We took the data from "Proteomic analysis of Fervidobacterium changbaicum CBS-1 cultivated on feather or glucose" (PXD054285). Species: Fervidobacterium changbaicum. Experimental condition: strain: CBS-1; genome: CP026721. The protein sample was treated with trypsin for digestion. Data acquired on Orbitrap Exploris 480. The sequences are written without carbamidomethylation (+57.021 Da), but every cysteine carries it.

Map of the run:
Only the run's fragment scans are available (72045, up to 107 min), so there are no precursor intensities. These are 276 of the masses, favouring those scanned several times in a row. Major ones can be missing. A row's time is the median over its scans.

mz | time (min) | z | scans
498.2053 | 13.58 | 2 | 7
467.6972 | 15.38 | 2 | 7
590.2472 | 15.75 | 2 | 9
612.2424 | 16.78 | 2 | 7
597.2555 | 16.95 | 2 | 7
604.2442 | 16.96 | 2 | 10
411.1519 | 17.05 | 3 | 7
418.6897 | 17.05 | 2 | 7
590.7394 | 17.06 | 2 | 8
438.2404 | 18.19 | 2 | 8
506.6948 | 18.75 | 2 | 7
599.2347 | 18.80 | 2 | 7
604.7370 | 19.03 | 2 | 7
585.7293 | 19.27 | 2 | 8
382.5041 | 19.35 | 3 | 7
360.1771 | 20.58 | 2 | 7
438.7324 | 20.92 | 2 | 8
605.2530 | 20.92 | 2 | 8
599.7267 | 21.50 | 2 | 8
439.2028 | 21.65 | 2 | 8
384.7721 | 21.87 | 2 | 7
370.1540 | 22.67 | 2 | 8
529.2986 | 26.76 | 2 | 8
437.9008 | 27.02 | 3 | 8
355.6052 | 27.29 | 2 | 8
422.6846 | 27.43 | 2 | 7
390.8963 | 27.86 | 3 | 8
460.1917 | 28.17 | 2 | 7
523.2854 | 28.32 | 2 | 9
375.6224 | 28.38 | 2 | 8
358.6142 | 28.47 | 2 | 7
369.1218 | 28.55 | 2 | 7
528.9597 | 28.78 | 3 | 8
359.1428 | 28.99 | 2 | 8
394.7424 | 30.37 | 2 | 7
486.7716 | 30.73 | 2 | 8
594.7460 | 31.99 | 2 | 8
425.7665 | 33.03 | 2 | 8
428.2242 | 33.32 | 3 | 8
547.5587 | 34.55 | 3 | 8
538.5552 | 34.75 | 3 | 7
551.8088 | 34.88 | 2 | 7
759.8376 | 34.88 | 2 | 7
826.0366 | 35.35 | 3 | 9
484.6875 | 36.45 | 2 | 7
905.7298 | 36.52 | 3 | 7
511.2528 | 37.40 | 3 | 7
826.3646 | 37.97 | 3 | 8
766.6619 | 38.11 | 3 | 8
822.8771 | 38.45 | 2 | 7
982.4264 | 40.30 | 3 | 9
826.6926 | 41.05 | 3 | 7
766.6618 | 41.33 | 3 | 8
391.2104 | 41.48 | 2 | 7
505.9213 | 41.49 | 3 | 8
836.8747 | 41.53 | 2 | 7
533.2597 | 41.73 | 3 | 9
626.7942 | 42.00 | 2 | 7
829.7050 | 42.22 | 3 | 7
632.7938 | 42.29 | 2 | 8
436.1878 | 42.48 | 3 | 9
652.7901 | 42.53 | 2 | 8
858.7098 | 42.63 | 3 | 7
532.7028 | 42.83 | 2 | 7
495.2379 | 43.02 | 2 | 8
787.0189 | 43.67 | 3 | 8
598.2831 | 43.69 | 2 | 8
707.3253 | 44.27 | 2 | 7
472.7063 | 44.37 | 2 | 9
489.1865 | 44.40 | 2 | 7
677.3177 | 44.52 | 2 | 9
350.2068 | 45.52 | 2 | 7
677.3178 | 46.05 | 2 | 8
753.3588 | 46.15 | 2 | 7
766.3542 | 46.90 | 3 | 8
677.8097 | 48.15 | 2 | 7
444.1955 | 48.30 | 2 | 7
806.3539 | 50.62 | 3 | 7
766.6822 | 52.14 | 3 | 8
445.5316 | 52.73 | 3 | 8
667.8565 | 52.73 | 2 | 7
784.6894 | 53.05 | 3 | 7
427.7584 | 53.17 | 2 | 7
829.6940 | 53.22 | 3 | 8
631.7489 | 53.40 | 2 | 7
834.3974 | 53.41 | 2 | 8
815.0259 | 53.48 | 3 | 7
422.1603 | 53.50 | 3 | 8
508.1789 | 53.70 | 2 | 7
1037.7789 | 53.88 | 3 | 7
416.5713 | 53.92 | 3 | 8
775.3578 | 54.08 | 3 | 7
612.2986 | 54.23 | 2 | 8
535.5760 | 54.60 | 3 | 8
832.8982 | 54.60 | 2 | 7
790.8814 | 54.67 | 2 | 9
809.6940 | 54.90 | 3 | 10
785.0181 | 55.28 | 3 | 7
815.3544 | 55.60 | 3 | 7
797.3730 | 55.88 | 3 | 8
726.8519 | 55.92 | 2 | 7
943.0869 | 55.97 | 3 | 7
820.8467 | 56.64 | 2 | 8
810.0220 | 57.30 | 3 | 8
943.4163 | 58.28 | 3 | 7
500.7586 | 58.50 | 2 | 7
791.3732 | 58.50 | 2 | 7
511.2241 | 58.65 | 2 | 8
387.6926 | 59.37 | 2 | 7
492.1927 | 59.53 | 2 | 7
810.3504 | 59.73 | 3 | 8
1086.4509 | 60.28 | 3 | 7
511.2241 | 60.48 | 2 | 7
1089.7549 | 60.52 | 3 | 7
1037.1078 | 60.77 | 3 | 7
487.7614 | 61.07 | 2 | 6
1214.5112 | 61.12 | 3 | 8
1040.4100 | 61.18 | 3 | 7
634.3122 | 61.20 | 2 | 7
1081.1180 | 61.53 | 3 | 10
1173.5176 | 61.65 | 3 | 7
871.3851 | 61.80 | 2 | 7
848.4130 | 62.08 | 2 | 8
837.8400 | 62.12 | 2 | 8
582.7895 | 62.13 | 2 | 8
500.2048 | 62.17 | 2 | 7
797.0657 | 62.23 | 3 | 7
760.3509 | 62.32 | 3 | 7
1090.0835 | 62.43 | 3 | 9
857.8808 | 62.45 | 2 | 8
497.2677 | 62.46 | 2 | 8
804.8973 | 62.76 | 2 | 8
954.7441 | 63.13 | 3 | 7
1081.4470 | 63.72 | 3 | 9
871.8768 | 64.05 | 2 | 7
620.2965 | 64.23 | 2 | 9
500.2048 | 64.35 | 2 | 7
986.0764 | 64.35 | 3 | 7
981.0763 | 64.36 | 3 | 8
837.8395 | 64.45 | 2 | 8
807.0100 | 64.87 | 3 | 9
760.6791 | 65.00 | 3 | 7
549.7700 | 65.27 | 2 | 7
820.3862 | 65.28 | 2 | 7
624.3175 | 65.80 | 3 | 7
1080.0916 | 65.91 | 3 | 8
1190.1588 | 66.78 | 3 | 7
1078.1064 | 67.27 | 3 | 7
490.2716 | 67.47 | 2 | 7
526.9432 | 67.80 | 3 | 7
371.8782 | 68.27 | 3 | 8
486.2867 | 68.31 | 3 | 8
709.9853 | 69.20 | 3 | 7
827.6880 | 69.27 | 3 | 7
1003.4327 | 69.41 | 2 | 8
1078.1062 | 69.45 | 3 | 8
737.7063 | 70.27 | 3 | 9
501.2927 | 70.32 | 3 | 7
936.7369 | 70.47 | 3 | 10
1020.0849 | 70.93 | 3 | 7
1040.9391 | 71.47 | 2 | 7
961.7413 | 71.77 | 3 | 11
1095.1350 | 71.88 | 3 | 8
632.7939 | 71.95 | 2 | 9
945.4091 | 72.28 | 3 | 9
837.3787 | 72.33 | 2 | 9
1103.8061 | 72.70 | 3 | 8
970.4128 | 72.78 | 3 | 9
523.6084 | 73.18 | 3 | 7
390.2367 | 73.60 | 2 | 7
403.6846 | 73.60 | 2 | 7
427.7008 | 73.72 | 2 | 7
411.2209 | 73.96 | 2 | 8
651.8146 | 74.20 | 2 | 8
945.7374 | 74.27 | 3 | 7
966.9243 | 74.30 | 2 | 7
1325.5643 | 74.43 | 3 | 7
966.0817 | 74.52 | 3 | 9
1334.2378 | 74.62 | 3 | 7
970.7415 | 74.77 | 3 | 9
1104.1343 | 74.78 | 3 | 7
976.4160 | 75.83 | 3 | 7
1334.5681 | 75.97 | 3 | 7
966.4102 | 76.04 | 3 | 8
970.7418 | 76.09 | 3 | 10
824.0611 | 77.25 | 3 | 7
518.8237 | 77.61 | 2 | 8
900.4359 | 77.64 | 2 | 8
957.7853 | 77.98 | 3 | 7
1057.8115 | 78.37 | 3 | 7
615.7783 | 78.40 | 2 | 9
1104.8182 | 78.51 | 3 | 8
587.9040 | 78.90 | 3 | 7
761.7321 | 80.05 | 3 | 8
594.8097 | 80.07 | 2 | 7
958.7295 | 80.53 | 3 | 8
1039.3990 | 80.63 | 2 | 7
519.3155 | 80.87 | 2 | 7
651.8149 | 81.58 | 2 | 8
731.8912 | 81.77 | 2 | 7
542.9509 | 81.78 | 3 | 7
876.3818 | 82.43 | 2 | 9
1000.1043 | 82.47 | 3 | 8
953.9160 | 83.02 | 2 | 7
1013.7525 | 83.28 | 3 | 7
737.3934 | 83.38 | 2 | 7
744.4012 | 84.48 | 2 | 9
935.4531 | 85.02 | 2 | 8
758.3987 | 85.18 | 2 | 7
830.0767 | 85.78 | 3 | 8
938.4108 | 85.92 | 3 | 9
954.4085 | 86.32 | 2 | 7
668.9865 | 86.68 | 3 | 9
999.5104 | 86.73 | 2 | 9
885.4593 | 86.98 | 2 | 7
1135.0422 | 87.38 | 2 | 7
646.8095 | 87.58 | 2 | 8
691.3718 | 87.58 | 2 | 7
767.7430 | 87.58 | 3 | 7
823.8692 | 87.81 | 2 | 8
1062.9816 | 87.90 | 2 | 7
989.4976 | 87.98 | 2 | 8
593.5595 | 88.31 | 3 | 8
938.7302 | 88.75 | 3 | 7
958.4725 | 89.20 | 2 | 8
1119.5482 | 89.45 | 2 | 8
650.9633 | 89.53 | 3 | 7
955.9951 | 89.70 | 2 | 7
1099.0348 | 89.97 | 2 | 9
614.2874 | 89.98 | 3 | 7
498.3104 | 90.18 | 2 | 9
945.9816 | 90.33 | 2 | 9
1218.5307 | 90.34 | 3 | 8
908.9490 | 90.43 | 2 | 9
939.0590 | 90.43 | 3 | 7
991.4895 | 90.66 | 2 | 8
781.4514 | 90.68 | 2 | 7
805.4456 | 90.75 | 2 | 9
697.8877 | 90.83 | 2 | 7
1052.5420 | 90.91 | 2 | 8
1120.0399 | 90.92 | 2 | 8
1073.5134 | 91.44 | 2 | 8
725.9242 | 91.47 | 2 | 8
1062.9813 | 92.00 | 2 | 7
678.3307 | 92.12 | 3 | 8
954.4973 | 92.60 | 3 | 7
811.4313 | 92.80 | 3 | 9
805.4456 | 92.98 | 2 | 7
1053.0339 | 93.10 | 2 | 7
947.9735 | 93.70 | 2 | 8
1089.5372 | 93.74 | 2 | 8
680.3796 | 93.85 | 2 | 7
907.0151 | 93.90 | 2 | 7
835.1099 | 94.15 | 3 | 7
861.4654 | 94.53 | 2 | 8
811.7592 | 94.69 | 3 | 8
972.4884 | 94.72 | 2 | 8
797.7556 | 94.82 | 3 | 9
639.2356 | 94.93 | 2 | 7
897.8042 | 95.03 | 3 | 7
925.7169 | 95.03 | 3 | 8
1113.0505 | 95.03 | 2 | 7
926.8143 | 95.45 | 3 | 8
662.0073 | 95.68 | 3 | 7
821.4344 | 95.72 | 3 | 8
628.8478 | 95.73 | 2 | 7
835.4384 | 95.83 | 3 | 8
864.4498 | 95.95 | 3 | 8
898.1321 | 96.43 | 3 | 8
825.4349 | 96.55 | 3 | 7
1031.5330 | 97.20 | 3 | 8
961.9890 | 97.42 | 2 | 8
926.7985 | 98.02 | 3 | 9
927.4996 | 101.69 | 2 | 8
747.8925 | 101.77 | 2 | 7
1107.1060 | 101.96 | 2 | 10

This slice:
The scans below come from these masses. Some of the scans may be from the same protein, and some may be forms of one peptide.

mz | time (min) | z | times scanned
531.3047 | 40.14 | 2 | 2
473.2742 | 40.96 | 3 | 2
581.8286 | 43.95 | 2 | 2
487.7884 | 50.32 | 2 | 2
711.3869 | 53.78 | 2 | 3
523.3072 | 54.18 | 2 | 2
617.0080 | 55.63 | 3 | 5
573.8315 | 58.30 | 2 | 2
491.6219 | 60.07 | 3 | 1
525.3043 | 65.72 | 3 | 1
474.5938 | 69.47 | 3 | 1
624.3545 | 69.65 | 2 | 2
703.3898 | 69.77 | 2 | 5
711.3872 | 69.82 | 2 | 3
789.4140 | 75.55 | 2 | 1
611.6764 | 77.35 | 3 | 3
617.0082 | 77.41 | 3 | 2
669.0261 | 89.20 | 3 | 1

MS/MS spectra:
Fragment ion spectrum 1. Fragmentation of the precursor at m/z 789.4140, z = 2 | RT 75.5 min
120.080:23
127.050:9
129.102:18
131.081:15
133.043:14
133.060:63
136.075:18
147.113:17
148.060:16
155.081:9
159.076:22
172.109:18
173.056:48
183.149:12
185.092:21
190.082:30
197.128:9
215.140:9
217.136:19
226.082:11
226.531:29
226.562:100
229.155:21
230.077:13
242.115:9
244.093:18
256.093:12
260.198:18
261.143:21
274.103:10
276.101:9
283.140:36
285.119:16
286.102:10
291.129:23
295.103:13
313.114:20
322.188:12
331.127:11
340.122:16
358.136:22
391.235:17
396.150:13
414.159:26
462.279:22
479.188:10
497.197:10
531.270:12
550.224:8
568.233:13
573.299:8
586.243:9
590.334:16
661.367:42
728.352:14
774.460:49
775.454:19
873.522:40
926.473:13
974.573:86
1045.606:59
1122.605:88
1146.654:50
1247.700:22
Fragment ions:
147.113: y1
260.198: y2
391.235: y3
462.279: y4
590.334: y5
661.367: y6
774.460: y7
873.522: y8
974.573: y9
1045.606: y10
1146.654: y11
1247.700: y12
173.056: b2
230.077: b3
331.127: b4
129.102: y1-H2O
573.299: y5-NH3
313.114: b4-H2O
414.159: b5-H2O
586.243: b7-H2O
256.093: internal DGT-H2O
274.103: internal DGT
Ranked matches:
1. GDGTTTATVLAQAMIK	99%
Protein: Chaperonin GroEL (groL, A0ABX5QTC8)

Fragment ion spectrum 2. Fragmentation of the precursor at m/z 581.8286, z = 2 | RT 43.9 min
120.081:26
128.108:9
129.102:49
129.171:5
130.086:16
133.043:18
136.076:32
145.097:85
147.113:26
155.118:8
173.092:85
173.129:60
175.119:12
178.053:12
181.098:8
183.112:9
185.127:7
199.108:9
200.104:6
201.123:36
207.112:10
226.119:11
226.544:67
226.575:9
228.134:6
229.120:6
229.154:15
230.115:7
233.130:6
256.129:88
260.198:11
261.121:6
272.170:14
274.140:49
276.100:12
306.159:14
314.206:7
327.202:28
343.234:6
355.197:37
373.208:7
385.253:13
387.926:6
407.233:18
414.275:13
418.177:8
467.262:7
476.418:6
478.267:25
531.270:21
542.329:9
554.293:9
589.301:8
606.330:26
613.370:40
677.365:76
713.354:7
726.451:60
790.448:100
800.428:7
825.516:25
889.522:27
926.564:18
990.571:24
Fragment ions:
147.113: y1
260.198: y2
407.233: y3
478.267: y4
606.330: y5
677.365: y6
790.448: y7
889.522: y8
990.571: y9
173.092: b2
274.140: b3
373.208: b4
129.102: y1-H2O
130.086: y1-NH3
343.234: y3-CH4SO
542.329: y5-CH4SO
589.301: y5-NH3
613.370: y6-CH4SO
726.451: y7-CH4SO
825.516: y8-CH4SO
926.564: y9-CH4SO
256.129: b3-H2O
355.197: b4-H2O
145.097: a2
173.129: internal TV-CO
183.112: internal TV-H2O
185.127: internal LA
200.104: internal AQ
201.123: internal TV
314.206: internal TVL
418.177: internal AQAM[Oxidation]
Ranked matches:
1. TATVLAQAM[Oxidation]IK	99%
Protein: Chaperonin GroEL (groL, A0ABX5QTC8)

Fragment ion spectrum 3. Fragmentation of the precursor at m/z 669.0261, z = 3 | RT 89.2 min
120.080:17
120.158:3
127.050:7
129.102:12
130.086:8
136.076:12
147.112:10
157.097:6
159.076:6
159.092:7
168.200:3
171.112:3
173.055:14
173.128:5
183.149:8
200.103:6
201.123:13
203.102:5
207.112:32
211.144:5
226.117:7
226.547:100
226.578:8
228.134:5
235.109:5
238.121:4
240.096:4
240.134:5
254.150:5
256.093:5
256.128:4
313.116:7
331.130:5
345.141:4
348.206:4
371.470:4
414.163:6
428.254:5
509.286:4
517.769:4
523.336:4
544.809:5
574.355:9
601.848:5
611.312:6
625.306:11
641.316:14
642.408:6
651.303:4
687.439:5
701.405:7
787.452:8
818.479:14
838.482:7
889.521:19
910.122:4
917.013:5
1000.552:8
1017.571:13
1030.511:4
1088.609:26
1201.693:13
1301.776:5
Against scan 1, the neutral mass is about 427.24 Da heavier. The peaks in common include that scan's b2 and y1. Moved by the same mass: that scan's y2 to 687.439 (y6 here), y3 to 818.479 (y7 here), y4 to 889.521 (y8 here), y5 to 1017.571 (y9 here), y6 to 1088.609 (y10 here).
Fragment ions:
147.112: y1
574.355: y5
687.439: y6
818.479: y7
889.521: y8
1017.571: y9
509.286: y9++
1088.609: y10
544.809: y10++
1201.693: y11
701.405: y13++
787.452: y15++
917.013: y18++
173.055: b2
129.102: y1-H2O
130.086: y1-NH3
428.254: y4-H2O
1000.552: y9-NH3
313.116: b4-H2O
414.163: b5-H2O
Ranked matches:
1. GDGTTTATVLAQAMIKEGLK	99%
Protein: Chaperonin GroEL (groL, A0ABX5QTC8)

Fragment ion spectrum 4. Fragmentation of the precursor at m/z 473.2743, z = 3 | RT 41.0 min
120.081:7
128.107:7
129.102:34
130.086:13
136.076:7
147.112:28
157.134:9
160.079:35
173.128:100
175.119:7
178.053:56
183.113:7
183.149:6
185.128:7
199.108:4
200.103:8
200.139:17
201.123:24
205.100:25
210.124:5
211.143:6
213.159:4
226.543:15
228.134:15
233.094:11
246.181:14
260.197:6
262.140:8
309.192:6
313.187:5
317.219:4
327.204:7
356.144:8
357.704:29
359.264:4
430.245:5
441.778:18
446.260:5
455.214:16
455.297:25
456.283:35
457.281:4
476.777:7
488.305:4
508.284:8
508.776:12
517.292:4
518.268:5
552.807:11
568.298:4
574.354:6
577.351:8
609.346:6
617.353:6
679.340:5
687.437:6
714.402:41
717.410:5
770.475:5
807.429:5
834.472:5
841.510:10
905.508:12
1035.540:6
Against scan 3, the neutral mass is about 587.26 Da lighter. The peaks in common include scan 3's y1, y5 and y6.
Fragment ions:
147.112: y1
260.197: y2
317.219: y3
446.260: y4
574.354: y5
687.437: y6
834.472: y7
905.508: y8
517.292: y9++
552.807: y10++
609.346: y11++
201.123: b2
129.102: y1-H2O
130.086: y1-NH3
770.475: y7-CH4SO
841.510: y8-CH4SO
508.284: y9-H2O++
508.776: y9-NH3++
577.351: y11-CH4SO++
183.113: b2-H2O
173.128: a2
313.187: internal LAQ
Ranked matches:
1. TVLAQAM[Oxidation]IKEGLK	99%
Protein: Chaperonin GroEL (groL, A0ABX5QTC8)

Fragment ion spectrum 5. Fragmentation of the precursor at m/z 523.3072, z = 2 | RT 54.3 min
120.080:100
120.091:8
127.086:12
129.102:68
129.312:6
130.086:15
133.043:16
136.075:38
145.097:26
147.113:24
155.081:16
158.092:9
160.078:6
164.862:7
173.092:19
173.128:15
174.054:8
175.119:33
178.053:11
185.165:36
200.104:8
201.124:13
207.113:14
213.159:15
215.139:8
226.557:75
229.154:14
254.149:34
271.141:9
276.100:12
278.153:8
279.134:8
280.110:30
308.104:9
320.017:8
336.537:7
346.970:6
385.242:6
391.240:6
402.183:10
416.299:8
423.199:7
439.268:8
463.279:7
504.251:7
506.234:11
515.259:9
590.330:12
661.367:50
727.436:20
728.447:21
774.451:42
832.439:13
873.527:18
Relative to scan 1, the neutral mass is about 532.21 Da lighter. The peaks in common include that scan's y1, y3, y5, y6, y7 and y8.
Fragment ions:
147.113: y1
391.240: y3
590.330: y5
661.367: y6
774.451: y7
873.527: y8
173.092: b2
385.242: b4
129.102: y1-H2O
130.086: y1-NH3
155.081: b2-H2O
254.149: b3-H2O
145.097: a2
271.141: internal AQA
Ranked matches:
1. ATVLAQAMIK	99%
Protein: Chaperonin GroEL (groL, A0ABX5QTC8)

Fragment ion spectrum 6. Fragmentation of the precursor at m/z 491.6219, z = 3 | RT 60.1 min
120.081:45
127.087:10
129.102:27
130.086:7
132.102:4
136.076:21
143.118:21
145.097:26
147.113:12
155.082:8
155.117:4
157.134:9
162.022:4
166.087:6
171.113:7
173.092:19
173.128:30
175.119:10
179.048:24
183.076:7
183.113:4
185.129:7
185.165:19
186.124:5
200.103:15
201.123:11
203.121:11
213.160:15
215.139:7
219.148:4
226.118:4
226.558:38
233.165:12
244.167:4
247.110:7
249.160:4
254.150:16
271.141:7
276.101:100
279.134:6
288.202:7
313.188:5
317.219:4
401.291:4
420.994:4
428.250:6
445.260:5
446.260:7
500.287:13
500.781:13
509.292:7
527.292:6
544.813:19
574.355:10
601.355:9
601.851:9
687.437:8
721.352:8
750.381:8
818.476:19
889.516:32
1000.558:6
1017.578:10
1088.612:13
Relative to scan 5, the neutral mass is about 427.24 Da heavier. Shared peaks include scan 5's b2 and y1. Shifted by that mass: scan 5's y3 to 818.476 (y7 here), y5 to 1017.578 (y9 here), y6 to 1088.612 (y10 here).
Fragment ions:
147.113: y1
317.219: y3
446.260: y4
574.355: y5
687.437: y6
818.476: y7
889.516: y8
445.260: y8++
1017.578: y9
509.292: y9++
1088.612: y10
544.813: y10++
601.355: y11++
173.092: b2
129.102: y1-H2O
130.086: y1-NH3
428.250: y4-H2O
1000.558: y9-NH3
500.287: y9-H2O++
500.781: y9-NH3++
155.082: b2-H2O
254.150: b3-H2O
145.097: a2
244.167: a3
271.141: internal AQA
313.188: internal LAQ
601.851: y11++ isotope
Ranked matches:
1. ATVLAQAMIKEGLK	99%
Protein: Chaperonin GroEL (groL, A0ABX5QTC8)

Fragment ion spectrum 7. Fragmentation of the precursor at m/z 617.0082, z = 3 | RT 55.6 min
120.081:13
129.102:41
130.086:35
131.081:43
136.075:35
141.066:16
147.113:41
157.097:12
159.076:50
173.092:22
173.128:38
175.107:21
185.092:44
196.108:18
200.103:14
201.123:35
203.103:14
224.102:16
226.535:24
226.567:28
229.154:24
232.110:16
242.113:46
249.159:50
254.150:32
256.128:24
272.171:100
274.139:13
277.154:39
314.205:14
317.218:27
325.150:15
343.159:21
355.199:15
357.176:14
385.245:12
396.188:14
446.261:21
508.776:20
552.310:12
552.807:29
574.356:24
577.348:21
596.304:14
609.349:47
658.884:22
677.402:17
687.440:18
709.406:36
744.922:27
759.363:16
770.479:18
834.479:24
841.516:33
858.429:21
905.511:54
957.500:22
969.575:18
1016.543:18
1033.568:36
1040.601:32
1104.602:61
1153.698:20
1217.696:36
Against scan 4, the neutral mass is about 431.20 Da heavier. Shared peaks include that scan's y3, y4, y5, y6, y7, y8, y10++ and y11++.
Fragment ions:
147.113: y1
317.218: y3
446.261: y4
574.356: y5
687.440: y6
834.479: y7
905.511: y8
1033.568: y9
1104.602: y10
552.807: y10++
1217.696: y11
609.349: y11++
658.884: y12++
709.406: y13++
744.922: y14++
159.076: b2
129.102: y1-H2O
130.086: y1-NH3
770.479: y7-CH4SO
841.516: y8-CH4SO
969.575: y9-CH4SO
1016.543: y9-NH3
508.776: y9-NH3++
1040.601: y10-CH4SO
1153.698: y11-CH4SO
577.348: y11-CH4SO++
141.066: b2-H2O
242.113: b3-H2O
343.159: b4-H2O
131.081: a2
173.092: internal TA
173.128: internal TV-CO
175.107: internal TT-CO
185.092: internal TT-H2O
200.103: internal AQ
201.123: internal TV
203.103: internal TT
256.128: internal TTA-H2O
274.139: internal TTA
314.205: internal TVL
385.245: internal ATVL
Ranked matches:
1. GTTTATVLAQAM[Oxidation]IKEGLK	99%
Protein: Chaperonin GroEL (groL, A0ABX5QTC8)

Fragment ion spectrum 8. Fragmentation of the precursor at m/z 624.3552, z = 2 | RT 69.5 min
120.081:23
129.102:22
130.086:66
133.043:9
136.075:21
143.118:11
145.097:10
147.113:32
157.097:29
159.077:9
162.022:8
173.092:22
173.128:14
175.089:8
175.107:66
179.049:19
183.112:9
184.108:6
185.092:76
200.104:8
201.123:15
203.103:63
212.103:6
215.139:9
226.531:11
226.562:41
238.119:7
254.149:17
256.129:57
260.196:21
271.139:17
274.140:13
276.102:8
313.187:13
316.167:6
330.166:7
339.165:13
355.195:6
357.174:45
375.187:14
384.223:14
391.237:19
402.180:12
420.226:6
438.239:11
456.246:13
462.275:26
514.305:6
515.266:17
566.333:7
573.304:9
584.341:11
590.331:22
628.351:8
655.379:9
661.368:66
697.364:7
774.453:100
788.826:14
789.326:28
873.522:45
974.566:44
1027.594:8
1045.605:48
Relative to scan 5, this peptide measures about 202.10 Da heavier. Shared peaks include scan 5's y1, y3, y5, y6, y7 and y8. Shifted by that mass: scan 5's b2 to 375.187 (b4 here).
Fragment ions:
147.113: y1
260.196: y2
391.237: y3
462.275: y4
590.331: y5
661.368: y6
774.453: y7
873.522: y8
974.566: y9
1045.605: y10
203.103: b2
274.140: b3
375.187: b4
129.102: y1-H2O
130.086: y1-NH3
573.304: y5-NH3
1027.594: y10-H2O
514.305: y10-H2O++
185.092: b2-H2O
256.129: b3-H2O
357.174: b4-H2O
456.246: b5-H2O
175.107: a2
145.097: internal TA-CO
173.092: internal TA
173.128: internal TV-CO
183.112: internal TV-H2O
200.104: internal AQ
201.123: internal TV
271.139: internal AQA
313.187: internal LAQ
316.167: internal AMI
384.223: internal LAQA
402.180: internal AQAM
Ranked matches:
1. TTATVLAQAMIK	99%
Protein: Chaperonin GroEL (groL, A0ABX5QTC8)

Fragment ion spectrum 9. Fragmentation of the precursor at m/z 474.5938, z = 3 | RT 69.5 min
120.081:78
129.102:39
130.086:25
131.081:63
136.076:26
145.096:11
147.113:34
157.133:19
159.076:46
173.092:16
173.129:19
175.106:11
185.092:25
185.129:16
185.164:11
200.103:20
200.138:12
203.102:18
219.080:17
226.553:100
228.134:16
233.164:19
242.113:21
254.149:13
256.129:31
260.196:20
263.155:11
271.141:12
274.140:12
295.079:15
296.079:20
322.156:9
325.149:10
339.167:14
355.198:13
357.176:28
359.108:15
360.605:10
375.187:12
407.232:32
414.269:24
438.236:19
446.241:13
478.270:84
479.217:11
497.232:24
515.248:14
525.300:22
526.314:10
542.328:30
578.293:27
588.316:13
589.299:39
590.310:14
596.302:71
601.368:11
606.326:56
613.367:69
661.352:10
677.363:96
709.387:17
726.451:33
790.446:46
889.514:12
Against scan 2, the neutral mass is about 259.12 Da heavier. Shared peaks include scan 2's y1, y2, y3, y4, y5, y6, y7 and y8.
Fragment ions:
147.113: y1
260.196: y2
407.232: y3
478.270: y4
606.326: y5
677.363: y6
790.446: y7
889.514: y8
159.076: b2
129.102: y1-H2O
130.086: y1-NH3
414.269: y4-CH4SO
542.328: y5-CH4SO
589.299: y5-NH3
613.367: y6-CH4SO
726.451: y7-CH4SO
242.113: b3-H2O
515.248: b6-H2O
131.081: a2
256.129: internal TTA-H2O
271.141: internal AQA
274.140: internal TTA
375.187: internal TTTA
Ranked matches:
1. GTTTATVLAQAM[Oxidation]IK	99%
Protein: Chaperonin GroEL (groL, A0ABX5QTC8)

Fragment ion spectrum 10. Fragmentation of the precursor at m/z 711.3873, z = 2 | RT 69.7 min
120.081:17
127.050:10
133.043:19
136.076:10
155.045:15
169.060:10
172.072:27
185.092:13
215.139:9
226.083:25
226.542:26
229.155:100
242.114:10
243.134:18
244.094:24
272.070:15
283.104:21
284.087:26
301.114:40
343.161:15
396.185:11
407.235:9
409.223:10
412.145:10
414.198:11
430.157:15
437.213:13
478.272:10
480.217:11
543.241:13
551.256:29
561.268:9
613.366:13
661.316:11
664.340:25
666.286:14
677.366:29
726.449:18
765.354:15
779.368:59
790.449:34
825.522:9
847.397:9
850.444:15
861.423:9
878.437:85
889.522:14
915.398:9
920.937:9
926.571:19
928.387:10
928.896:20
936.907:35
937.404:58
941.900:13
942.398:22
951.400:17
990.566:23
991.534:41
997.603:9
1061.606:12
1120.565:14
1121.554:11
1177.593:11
Same neutral mass as scan 9, at another charge and at about the same time. Recurring here: that scan's y3, y4, y6, y7 and y8.
Fragment ions:
407.235: y3
478.272: y4
677.366: y6
790.449: y7
889.522: y8
990.566: y9
1061.606: y10
613.366: y6-CH4SO
726.449: y7-CH4SO
825.522: y8-CH4SO
926.571: y9-CH4SO
997.603: y10-CH4SO
242.114: b3-H2O
343.161: b4-H2O
414.198: b5-H2O
Ranked matches:
1. GTTTATVLAQAM[Oxidation]IK	90%
Protein: Chaperonin GroEL (groL, A0ABX5QTC8)

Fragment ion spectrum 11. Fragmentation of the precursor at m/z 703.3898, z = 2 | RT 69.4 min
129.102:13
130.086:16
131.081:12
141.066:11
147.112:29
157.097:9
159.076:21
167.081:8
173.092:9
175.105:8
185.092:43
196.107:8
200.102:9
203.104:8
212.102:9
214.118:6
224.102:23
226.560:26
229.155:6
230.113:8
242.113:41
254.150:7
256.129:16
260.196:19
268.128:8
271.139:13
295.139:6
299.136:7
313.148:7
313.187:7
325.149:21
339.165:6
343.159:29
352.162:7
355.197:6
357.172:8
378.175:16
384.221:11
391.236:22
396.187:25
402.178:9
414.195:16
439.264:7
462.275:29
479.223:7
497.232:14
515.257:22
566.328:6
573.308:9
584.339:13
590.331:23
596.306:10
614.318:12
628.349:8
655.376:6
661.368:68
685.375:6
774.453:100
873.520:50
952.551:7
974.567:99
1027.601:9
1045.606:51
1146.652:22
Relative to scan 9, this peptide measures about 15.99 Da lighter. Shared peaks include scan 9's b2, y1 and y2. Shifted by that mass: that scan's y3 to 391.236, y4 to 462.275, y5 to 590.331, y6 to 661.368, y7 to 774.453.
Fragment ions:
147.112: y1
260.196: y2
391.236: y3
462.275: y4
590.331: y5
661.368: y6
774.453: y7
873.520: y8
974.567: y9
1045.606: y10
1146.652: y11
159.076: b2
129.102: y1-H2O
130.086: y1-NH3
573.308: y5-NH3
1027.601: y10-H2O
141.066: b2-H2O
242.113: b3-H2O
343.159: b4-H2O
414.195: b5-H2O
614.318: b7-H2O
131.081: a2
173.092: internal TA
185.092: internal TT-H2O
200.102: internal AQ
203.104: internal TT
271.139: internal AQA
313.187: internal LAQ
384.221: internal LAQA
402.178: internal AQAM
Ranked matches:
1. GTTTATVLAQAMIK	99%
Protein: Chaperonin GroEL (groL, A0ABX5QTC8)

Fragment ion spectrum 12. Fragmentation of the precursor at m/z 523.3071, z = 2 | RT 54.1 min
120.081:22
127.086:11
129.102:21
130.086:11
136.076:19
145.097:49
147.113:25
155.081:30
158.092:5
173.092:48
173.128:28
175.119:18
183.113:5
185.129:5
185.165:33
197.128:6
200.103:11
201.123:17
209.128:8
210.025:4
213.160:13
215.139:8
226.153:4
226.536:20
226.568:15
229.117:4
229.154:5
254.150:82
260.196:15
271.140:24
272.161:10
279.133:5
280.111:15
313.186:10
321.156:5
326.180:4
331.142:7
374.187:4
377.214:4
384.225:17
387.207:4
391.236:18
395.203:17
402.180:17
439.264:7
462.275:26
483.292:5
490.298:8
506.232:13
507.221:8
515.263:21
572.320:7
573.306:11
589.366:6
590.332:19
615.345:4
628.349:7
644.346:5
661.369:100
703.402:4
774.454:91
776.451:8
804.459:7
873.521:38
Same precursor as scan 5 and at about the same time. The peaks in common include that scan's b2, y1, y3, y5, y6, y7 and y8.
Fragment ions:
147.113: y1
260.196: y2
391.236: y3
462.275: y4
590.332: y5
661.369: y6
774.454: y7
873.521: y8
173.092: b2
272.161: b3
129.102: y1-H2O
130.086: y1-NH3
573.306: y5-NH3
644.346: y6-NH3
155.081: b2-H2O
254.150: b3-H2O
145.097: a2
173.128: internal TV-CO
183.113: internal TV-H2O
185.129: internal LA
185.165: internal VL-CO
200.103: internal AQ
201.123: internal TV
213.160: internal VL
271.140: internal AQA
313.186: internal LAQ
331.142: internal QAM
384.225: internal LAQA
402.180: internal AQAM
Ranked matches:
1. ATVLAQAMIK	99%
Protein: Chaperonin GroEL (groL, A0ABX5QTC8)

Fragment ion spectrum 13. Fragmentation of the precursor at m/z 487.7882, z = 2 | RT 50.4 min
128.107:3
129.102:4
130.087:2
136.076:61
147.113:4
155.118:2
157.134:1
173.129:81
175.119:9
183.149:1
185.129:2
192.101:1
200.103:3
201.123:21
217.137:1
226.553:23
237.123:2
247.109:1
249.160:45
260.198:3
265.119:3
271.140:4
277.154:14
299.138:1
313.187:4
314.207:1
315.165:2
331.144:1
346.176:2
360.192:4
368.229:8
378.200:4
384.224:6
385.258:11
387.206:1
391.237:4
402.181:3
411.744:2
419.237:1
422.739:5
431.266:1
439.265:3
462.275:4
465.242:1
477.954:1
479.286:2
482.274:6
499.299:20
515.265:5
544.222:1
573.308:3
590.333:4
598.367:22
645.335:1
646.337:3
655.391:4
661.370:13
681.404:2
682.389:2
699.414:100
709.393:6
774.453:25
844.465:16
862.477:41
Relative to scan 12, this peptide measures about 71.04 Da lighter. Recurring here: scan 12's y1, y2, y3, y4, y5, y6 and y7. Moved by the same mass: scan 12's b3 to 201.123 (b2 here).
Fragment ions:
147.113: y1
260.198: y2
391.237: y3
462.275: y4
590.333: y5
661.370: y6
774.453: y7
201.123: b2
314.207: b3
129.102: y1-H2O
130.087: y1-NH3
573.308: y5-NH3
173.129: a2
271.140: internal AQA
313.187: internal LAQ
331.144: internal QAM
384.224: internal LAQA
402.181: internal AQAM
Ranked matches:
1. TVLAQAMIK	99%
Protein: Chaperonin GroEL (groL, A0ABX5QTC8)

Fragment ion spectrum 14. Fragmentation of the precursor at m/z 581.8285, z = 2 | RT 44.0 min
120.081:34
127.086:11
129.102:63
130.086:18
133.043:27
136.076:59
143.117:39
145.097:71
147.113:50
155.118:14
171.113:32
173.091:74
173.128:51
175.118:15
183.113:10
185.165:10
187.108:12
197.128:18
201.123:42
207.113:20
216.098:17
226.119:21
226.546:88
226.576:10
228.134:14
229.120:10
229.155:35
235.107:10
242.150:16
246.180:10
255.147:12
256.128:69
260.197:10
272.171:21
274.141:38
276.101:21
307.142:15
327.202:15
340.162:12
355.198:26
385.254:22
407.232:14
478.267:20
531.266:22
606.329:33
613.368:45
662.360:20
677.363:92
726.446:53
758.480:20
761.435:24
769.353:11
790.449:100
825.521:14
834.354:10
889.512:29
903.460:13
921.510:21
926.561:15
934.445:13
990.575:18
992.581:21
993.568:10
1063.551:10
Same precursor as scan 2 and at about the same time. The peaks in common include scan 2's y2, y3, y4, y5, y6, y7, y8 and y9.
Fragment ions:
147.113: y1
260.197: y2
407.232: y3
478.267: y4
606.329: y5
677.363: y6
790.449: y7
889.512: y8
990.575: y9
173.091: b2
274.141: b3
903.460: b9
129.102: y1-H2O
130.086: y1-NH3
613.368: y6-CH4SO
726.446: y7-CH4SO
825.521: y8-CH4SO
926.561: y9-CH4SO
256.128: b3-H2O
355.198: b4-H2O
145.097: a2
Ranked matches:
1. TATVLAQAM[Oxidation]IK	99%
Protein: Chaperonin GroEL (groL, A0ABX5QTC8)

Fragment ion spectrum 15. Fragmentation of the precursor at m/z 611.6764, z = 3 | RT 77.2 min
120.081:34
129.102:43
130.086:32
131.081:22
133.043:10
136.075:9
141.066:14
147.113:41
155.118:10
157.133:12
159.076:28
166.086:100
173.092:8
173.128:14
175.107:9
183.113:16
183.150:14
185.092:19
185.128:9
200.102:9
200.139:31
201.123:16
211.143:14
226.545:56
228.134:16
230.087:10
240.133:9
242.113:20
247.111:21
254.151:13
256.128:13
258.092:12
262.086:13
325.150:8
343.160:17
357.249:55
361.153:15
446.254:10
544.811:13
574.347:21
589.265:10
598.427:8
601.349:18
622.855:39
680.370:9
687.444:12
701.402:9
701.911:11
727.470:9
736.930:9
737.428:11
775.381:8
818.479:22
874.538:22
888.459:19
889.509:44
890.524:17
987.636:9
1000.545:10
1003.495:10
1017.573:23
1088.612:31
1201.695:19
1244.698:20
Compared with scan 7, the neutral mass is about 16.00 Da lighter. Recurring here: that scan's b2, y1, y4, y5 and y6. Moved by the same mass, divided by the ion's charge: that scan's y7 to 818.479, y8 to 889.509, y9 to 1017.573, y10 to 1088.612, y10++ to 544.811.
Fragment ions:
147.113: y1
446.254: y4
574.347: y5
687.444: y6
818.479: y7
889.509: y8
1017.573: y9
1088.612: y10
544.811: y10++
1201.695: y11
601.349: y11++
701.402: y13++
736.930: y14++
159.076: b2
129.102: y1-H2O
130.086: y1-NH3
1000.545: y9-NH3
141.066: b2-H2O
242.113: b3-H2O
343.160: b4-H2O
131.081: a2
701.911: y13++ isotope
737.428: y14++ isotope
Ranked matches:
1. GTTTATVLAQAMIKEGLK	99%
Protein: Chaperonin GroEL (groL, A0ABX5QTC8)

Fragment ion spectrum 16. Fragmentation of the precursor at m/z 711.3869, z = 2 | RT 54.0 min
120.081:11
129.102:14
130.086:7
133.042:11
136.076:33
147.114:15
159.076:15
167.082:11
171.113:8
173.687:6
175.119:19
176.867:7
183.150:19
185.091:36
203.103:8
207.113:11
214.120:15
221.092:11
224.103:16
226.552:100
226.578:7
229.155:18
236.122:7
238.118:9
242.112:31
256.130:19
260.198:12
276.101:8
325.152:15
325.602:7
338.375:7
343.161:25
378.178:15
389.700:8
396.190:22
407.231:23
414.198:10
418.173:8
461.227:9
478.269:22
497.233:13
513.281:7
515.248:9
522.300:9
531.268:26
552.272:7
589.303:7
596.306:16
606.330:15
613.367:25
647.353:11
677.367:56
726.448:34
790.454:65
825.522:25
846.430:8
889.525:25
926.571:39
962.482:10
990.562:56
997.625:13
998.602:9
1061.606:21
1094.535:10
The same neutral mass as scan 9, at another charge, but 16 min earlier. Shared peaks include that scan's y1, y2, y3, y4, y5, y6, y7 and y8.
Fragment ions:
147.114: y1
260.198: y2
407.231: y3
478.269: y4
606.330: y5
677.367: y6
790.454: y7
889.525: y8
990.562: y9
1061.606: y10
159.076: b2
129.102: y1-H2O
130.086: y1-NH3
589.303: y5-NH3
613.367: y6-CH4SO
726.448: y7-CH4SO
825.522: y8-CH4SO
926.571: y9-CH4SO
522.300: y10-H2O++
242.112: b3-H2O
343.161: b4-H2O
414.198: b5-H2O
515.248: b6-H2O
Ranked matches:
1. GTTTATVLAQAM[Oxidation]IK	99%
Protein: Chaperonin GroEL (groL, A0ABX5QTC8)

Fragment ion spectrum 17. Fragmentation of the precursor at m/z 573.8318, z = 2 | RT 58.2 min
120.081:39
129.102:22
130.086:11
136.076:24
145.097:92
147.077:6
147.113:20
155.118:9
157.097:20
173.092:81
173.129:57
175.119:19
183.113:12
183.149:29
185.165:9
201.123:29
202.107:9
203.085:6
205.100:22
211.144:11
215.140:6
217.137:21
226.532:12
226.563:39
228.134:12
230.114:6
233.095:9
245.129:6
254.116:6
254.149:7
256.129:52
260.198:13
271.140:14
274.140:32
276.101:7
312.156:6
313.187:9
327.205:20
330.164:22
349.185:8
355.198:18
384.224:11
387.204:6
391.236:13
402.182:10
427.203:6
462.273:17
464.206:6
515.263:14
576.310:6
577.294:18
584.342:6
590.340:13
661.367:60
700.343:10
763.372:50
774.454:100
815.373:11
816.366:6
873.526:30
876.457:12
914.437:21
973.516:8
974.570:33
Compared with scan 14, the neutral mass is about 15.99 Da lighter. Recurring here: scan 14's b2, b3, y1 and y2. Moved by the same mass: that scan's y3 to 391.236, y4 to 462.273, y5 to 590.340, y6 to 661.367, y7 to 774.454.
Fragment ions:
147.113: y1
260.198: y2
391.236: y3
462.273: y4
590.340: y5
661.367: y6
774.454: y7
873.526: y8
974.570: y9
173.092: b2
274.140: b3
129.102: y1-H2O
130.086: y1-NH3
256.129: b3-H2O
355.198: b4-H2O
145.097: a2
173.129: internal TV-CO
183.113: internal TV-H2O
201.123: internal TV
203.085: internal AM
217.137: internal MI-CO
245.129: internal MI
271.140: internal AQA
313.187: internal LAQ
384.224: internal LAQA
402.182: internal AQAM
Ranked matches:
1. TATVLAQAMIK	99%
Protein: Chaperonin GroEL (groL, A0ABX5QTC8)

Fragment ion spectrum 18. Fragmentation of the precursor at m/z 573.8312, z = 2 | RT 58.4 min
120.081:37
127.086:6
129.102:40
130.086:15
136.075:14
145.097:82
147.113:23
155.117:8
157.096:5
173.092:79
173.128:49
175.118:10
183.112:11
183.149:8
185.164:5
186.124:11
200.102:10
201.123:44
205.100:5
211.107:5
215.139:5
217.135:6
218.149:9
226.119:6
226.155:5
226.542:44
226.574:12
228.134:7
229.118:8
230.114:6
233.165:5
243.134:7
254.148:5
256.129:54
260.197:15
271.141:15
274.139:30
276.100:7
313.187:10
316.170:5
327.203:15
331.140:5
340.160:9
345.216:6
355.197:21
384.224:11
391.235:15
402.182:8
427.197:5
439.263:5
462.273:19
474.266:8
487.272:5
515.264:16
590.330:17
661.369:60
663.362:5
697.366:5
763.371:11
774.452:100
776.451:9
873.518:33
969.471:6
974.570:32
Same precursor as scan 17 and at about the same time. Shared peaks include scan 17's y2, y3, y4, y5, y6, y7, y8 and y9.
Fragment ions:
147.113: y1
260.197: y2
391.235: y3
462.273: y4
590.330: y5
661.369: y6
774.452: y7
873.518: y8
974.570: y9
173.092: b2
274.139: b3
129.102: y1-H2O
130.086: y1-NH3
256.129: b3-H2O
355.197: b4-H2O
145.097: a2
173.128: internal TV-CO
183.112: internal TV-H2O
200.102: internal AQ
201.123: internal TV
271.141: internal AQA
313.187: internal LAQ
316.170: internal AMI
331.140: internal QAM
384.224: internal LAQA
402.182: internal AQAM
Ranked matches:
1. TATVLAQAMIK	99%
Protein: Chaperonin GroEL (groL, A0ABX5QTC8)

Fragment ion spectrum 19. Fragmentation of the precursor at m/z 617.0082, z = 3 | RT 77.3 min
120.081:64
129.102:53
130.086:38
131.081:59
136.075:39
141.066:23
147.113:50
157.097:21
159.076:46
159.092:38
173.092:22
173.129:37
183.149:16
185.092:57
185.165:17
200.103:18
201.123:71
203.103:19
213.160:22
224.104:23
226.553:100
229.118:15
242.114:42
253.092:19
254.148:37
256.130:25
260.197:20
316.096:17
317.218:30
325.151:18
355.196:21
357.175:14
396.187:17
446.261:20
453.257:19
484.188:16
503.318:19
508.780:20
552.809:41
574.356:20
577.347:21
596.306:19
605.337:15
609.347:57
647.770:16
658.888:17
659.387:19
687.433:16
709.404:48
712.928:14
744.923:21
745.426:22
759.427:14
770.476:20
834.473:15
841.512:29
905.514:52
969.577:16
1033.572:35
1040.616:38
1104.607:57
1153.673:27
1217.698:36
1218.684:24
The same precursor as scan 7, but 22 min later. Shared peaks include that scan's y9, y10, y10++, y11, y11++, y12++, y13++ and y14++.
Fragment ions:
147.113: y1
260.197: y2
317.218: y3
446.261: y4
574.356: y5
687.433: y6
834.473: y7
905.514: y8
453.257: y8++
1033.572: y9
1104.607: y10
552.809: y10++
1217.698: y11
609.347: y11++
658.888: y12++
709.404: y13++
744.923: y14++
159.076: b2
129.102: y1-H2O
130.086: y1-NH3
770.476: y7-CH4SO
841.512: y8-CH4SO
969.577: y9-CH4SO
508.780: y9-NH3++
1040.616: y10-CH4SO
577.347: y11-CH4SO++
712.928: y14-CH4SO++
141.066: b2-H2O
242.114: b3-H2O
131.081: a2
173.092: internal TA
173.129: internal TV-CO
185.092: internal TT-H2O
185.165: internal VL-CO
200.103: internal AQ
201.123: internal TV
203.103: internal TT
213.160: internal VL
659.387: y12++ isotope
745.426: y14++ isotope
Ranked matches:
1. GTTTATVLAQAM[Oxidation]IKEGLK	99%
Protein: Chaperonin GroEL (groL, A0ABX5QTC8)

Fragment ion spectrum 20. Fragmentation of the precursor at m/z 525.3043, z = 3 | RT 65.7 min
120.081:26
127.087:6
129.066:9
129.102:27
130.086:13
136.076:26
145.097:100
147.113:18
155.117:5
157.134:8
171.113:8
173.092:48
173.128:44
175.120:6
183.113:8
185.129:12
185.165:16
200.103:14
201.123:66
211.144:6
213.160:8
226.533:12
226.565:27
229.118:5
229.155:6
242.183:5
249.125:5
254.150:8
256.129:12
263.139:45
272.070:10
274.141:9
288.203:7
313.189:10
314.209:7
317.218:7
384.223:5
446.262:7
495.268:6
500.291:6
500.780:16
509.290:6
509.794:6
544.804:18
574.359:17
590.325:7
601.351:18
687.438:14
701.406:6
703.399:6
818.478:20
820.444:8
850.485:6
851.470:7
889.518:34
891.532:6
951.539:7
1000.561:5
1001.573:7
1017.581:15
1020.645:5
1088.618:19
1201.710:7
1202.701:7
Against scan 6, this peptide measures about 101.05 Da heavier. Shared peaks include scan 6's y6, y7, y8, y9, y9++, y10, y10++ and y11++. Shifted by that mass: that scan's b2 to 274.141 (b3 here).
Fragment ions:
147.113: y1
317.218: y3
446.262: y4
574.359: y5
687.438: y6
818.478: y7
889.518: y8
1017.581: y9
509.290: y9++
1088.618: y10
544.804: y10++
1201.710: y11
601.351: y11++
701.406: y13++
173.092: b2
274.141: b3
1000.561: b10
129.102: y1-H2O
130.086: y1-NH3
500.291: y9-H2O++
500.780: y9-NH3++
256.129: b3-H2O
145.097: a2
157.134: internal LA-CO
171.113: internal GL
173.128: internal TV-CO
183.113: internal TV-H2O
185.129: internal LA
185.165: internal VL-CO
200.103: internal AQ
201.123: internal TV
213.160: internal VL
313.189: internal LAQ
314.209: internal TVL
384.223: internal LAQA
509.794: y9++ isotope
Ranked matches:
1. TATVLAQAMIKEGLK	99%
Protein: Chaperonin GroEL (groL, A0ABX5QTC8)

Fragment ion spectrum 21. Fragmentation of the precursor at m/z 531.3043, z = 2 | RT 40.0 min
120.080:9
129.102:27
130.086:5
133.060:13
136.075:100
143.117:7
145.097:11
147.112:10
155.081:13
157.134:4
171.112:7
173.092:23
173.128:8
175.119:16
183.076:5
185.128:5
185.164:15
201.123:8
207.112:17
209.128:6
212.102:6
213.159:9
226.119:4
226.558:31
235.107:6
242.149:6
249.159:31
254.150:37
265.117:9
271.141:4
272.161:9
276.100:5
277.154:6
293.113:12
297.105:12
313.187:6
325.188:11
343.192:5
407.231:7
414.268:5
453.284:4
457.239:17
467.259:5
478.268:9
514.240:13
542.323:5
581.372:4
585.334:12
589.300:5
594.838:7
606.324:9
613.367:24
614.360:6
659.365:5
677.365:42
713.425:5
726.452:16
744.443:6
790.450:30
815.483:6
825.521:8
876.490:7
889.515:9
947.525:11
Compared with scan 5, the neutral mass is about 15.99 Da heavier. Shared peaks include scan 5's b2 and y1. Shifted by that mass: that scan's y3 to 407.231, y5 to 606.324, y6 to 677.365, y7 to 790.450, y8 to 889.515.
Fragment ions:
147.112: y1
407.231: y3
478.268: y4
606.324: y5
677.365: y6
790.450: y7
889.515: y8
173.092: b2
272.161: b3
129.102: y1-H2O
130.086: y1-NH3
414.268: y4-CH4SO
589.300: y5-NH3
613.367: y6-CH4SO
726.452: y7-CH4SO
825.521: y8-CH4SO
155.081: b2-H2O
254.150: b3-H2O
145.097: a2
271.141: internal AQA
313.187: internal LAQ
Ranked matches:
1. ATVLAQAM[Oxidation]IK	99%
Protein: Chaperonin GroEL (groL, A0ABX5QTC8)

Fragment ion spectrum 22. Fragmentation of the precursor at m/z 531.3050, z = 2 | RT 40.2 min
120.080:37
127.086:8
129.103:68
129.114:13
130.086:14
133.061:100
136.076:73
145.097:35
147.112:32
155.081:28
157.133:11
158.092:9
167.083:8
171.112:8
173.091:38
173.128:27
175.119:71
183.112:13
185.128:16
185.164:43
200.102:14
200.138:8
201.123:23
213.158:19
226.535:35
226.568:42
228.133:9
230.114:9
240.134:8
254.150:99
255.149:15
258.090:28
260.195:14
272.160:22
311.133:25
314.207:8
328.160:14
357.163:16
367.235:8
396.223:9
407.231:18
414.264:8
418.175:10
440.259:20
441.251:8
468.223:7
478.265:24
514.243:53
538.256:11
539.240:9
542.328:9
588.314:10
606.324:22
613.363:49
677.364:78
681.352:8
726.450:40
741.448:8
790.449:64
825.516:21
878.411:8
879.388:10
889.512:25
Same precursor as scan 21 and at about the same time. Recurring here: scan 21's b3, y1, y3, y4, y5, y6, y7 and y8.
Fragment ions:
147.112: y1
260.195: y2
407.231: y3
478.265: y4
606.324: y5
677.364: y6
790.449: y7
889.512: y8
173.091: b2
272.160: b3
129.103: y1-H2O
130.086: y1-NH3
542.328: y5-CH4SO
613.363: y6-CH4SO
726.450: y7-CH4SO
825.516: y8-CH4SO
155.081: b2-H2O
254.150: b3-H2O
367.235: b4-H2O
145.097: a2
314.207: internal TVL
418.175: internal AQAM[Oxidation]
Ranked matches:
1. ATVLAQAM[Oxidation]IK	99%
Protein: Chaperonin GroEL (groL, A0ABX5QTC8)

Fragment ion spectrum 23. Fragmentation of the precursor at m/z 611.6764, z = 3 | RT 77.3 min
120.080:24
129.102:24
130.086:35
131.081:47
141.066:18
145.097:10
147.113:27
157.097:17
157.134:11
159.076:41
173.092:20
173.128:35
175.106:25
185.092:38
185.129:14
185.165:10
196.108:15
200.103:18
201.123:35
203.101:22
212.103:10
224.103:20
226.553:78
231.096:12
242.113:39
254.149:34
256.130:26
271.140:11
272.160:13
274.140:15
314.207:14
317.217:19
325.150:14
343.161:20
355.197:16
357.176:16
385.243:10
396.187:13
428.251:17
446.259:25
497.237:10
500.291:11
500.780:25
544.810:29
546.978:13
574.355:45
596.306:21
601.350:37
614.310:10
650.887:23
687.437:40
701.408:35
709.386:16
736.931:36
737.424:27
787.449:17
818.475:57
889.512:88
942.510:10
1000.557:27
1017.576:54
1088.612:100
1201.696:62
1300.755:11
Same precursor as scan 15 and at about the same time. Shared peaks include scan 15's y8, y9, y10, y10++, y11, y11++, y13++ and y14++.
Fragment ions:
147.113: y1
317.217: y3
446.259: y4
574.355: y5
687.437: y6
818.475: y7
889.512: y8
1017.576: y9
1088.612: y10
544.810: y10++
1201.696: y11
601.350: y11++
1300.755: y12
650.887: y12++
701.408: y13++
736.931: y14++
787.449: y15++
159.076: b2
129.102: y1-H2O
130.086: y1-NH3
428.251: y4-H2O
1000.557: y9-NH3
500.291: y9-H2O++
500.780: y9-NH3++
141.066: b2-H2O
242.113: b3-H2O
343.161: b4-H2O
614.310: b7-H2O
131.081: a2
145.097: internal TA-CO
157.134: internal LA-CO
173.092: internal TA
173.128: internal TV-CO
175.106: internal TT-CO
185.092: internal TT-H2O
185.129: internal LA
200.103: internal AQ
201.123: internal TV
203.101: internal TT
254.149: internal ATV-H2O
256.130: internal TTA-H2O
271.140: internal AQA
272.160: internal ATV
274.140: internal TTA
314.207: internal TVL
385.243: internal ATVL
Ranked matches:
1. GTTTATVLAQAMIKEGLK	99%
Protein: Chaperonin GroEL (groL, A0ABX5QTC8)

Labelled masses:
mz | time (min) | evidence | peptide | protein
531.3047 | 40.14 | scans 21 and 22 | ATVLAQAM[Oxidation]IK | groL
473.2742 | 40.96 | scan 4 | TVLAQAM[Oxidation]IKEGLK | groL
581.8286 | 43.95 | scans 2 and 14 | TATVLAQAM[Oxidation]IK | groL
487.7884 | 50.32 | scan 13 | TVLAQAMIK | groL
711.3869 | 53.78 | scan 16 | GTTTATVLAQAM[Oxidation]IK | groL
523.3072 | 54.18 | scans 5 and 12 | ATVLAQAMIK | groL
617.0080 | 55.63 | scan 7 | GTTTATVLAQAM[Oxidation]IKEGLK | groL
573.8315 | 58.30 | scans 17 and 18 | TATVLAQAMIK | groL
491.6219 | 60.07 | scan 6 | ATVLAQAMIKEGLK | groL
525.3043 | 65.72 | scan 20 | TATVLAQAMIKEGLK | groL
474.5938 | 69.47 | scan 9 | GTTTATVLAQAM[Oxidation]IK | groL
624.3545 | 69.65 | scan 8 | TTATVLAQAMIK | groL
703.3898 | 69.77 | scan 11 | GTTTATVLAQAMIK | groL
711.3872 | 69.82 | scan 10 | GTTTATVLAQAM[Oxidation]IK | groL
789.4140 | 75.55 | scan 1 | GDGTTTATVLAQAMIK | groL
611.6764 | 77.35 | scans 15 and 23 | GTTTATVLAQAMIKEGLK | groL
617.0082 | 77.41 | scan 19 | GTTTATVLAQAM[Oxidation]IKEGLK | groL
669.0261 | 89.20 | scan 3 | GDGTTTATVLAQAMIKEGLK | groL

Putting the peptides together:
- Scans 1, 2, 3, 4, 5, 6, 7, 8, 9, 10, 11, 12, 13, 14, 15, 16, 17, 18, 19, 20, 21, 22 and 23: 11 peptides of Chaperonin GroEL (groL, A0ABX5QTC8). These scans cover residues 85-104 of its 538 residues.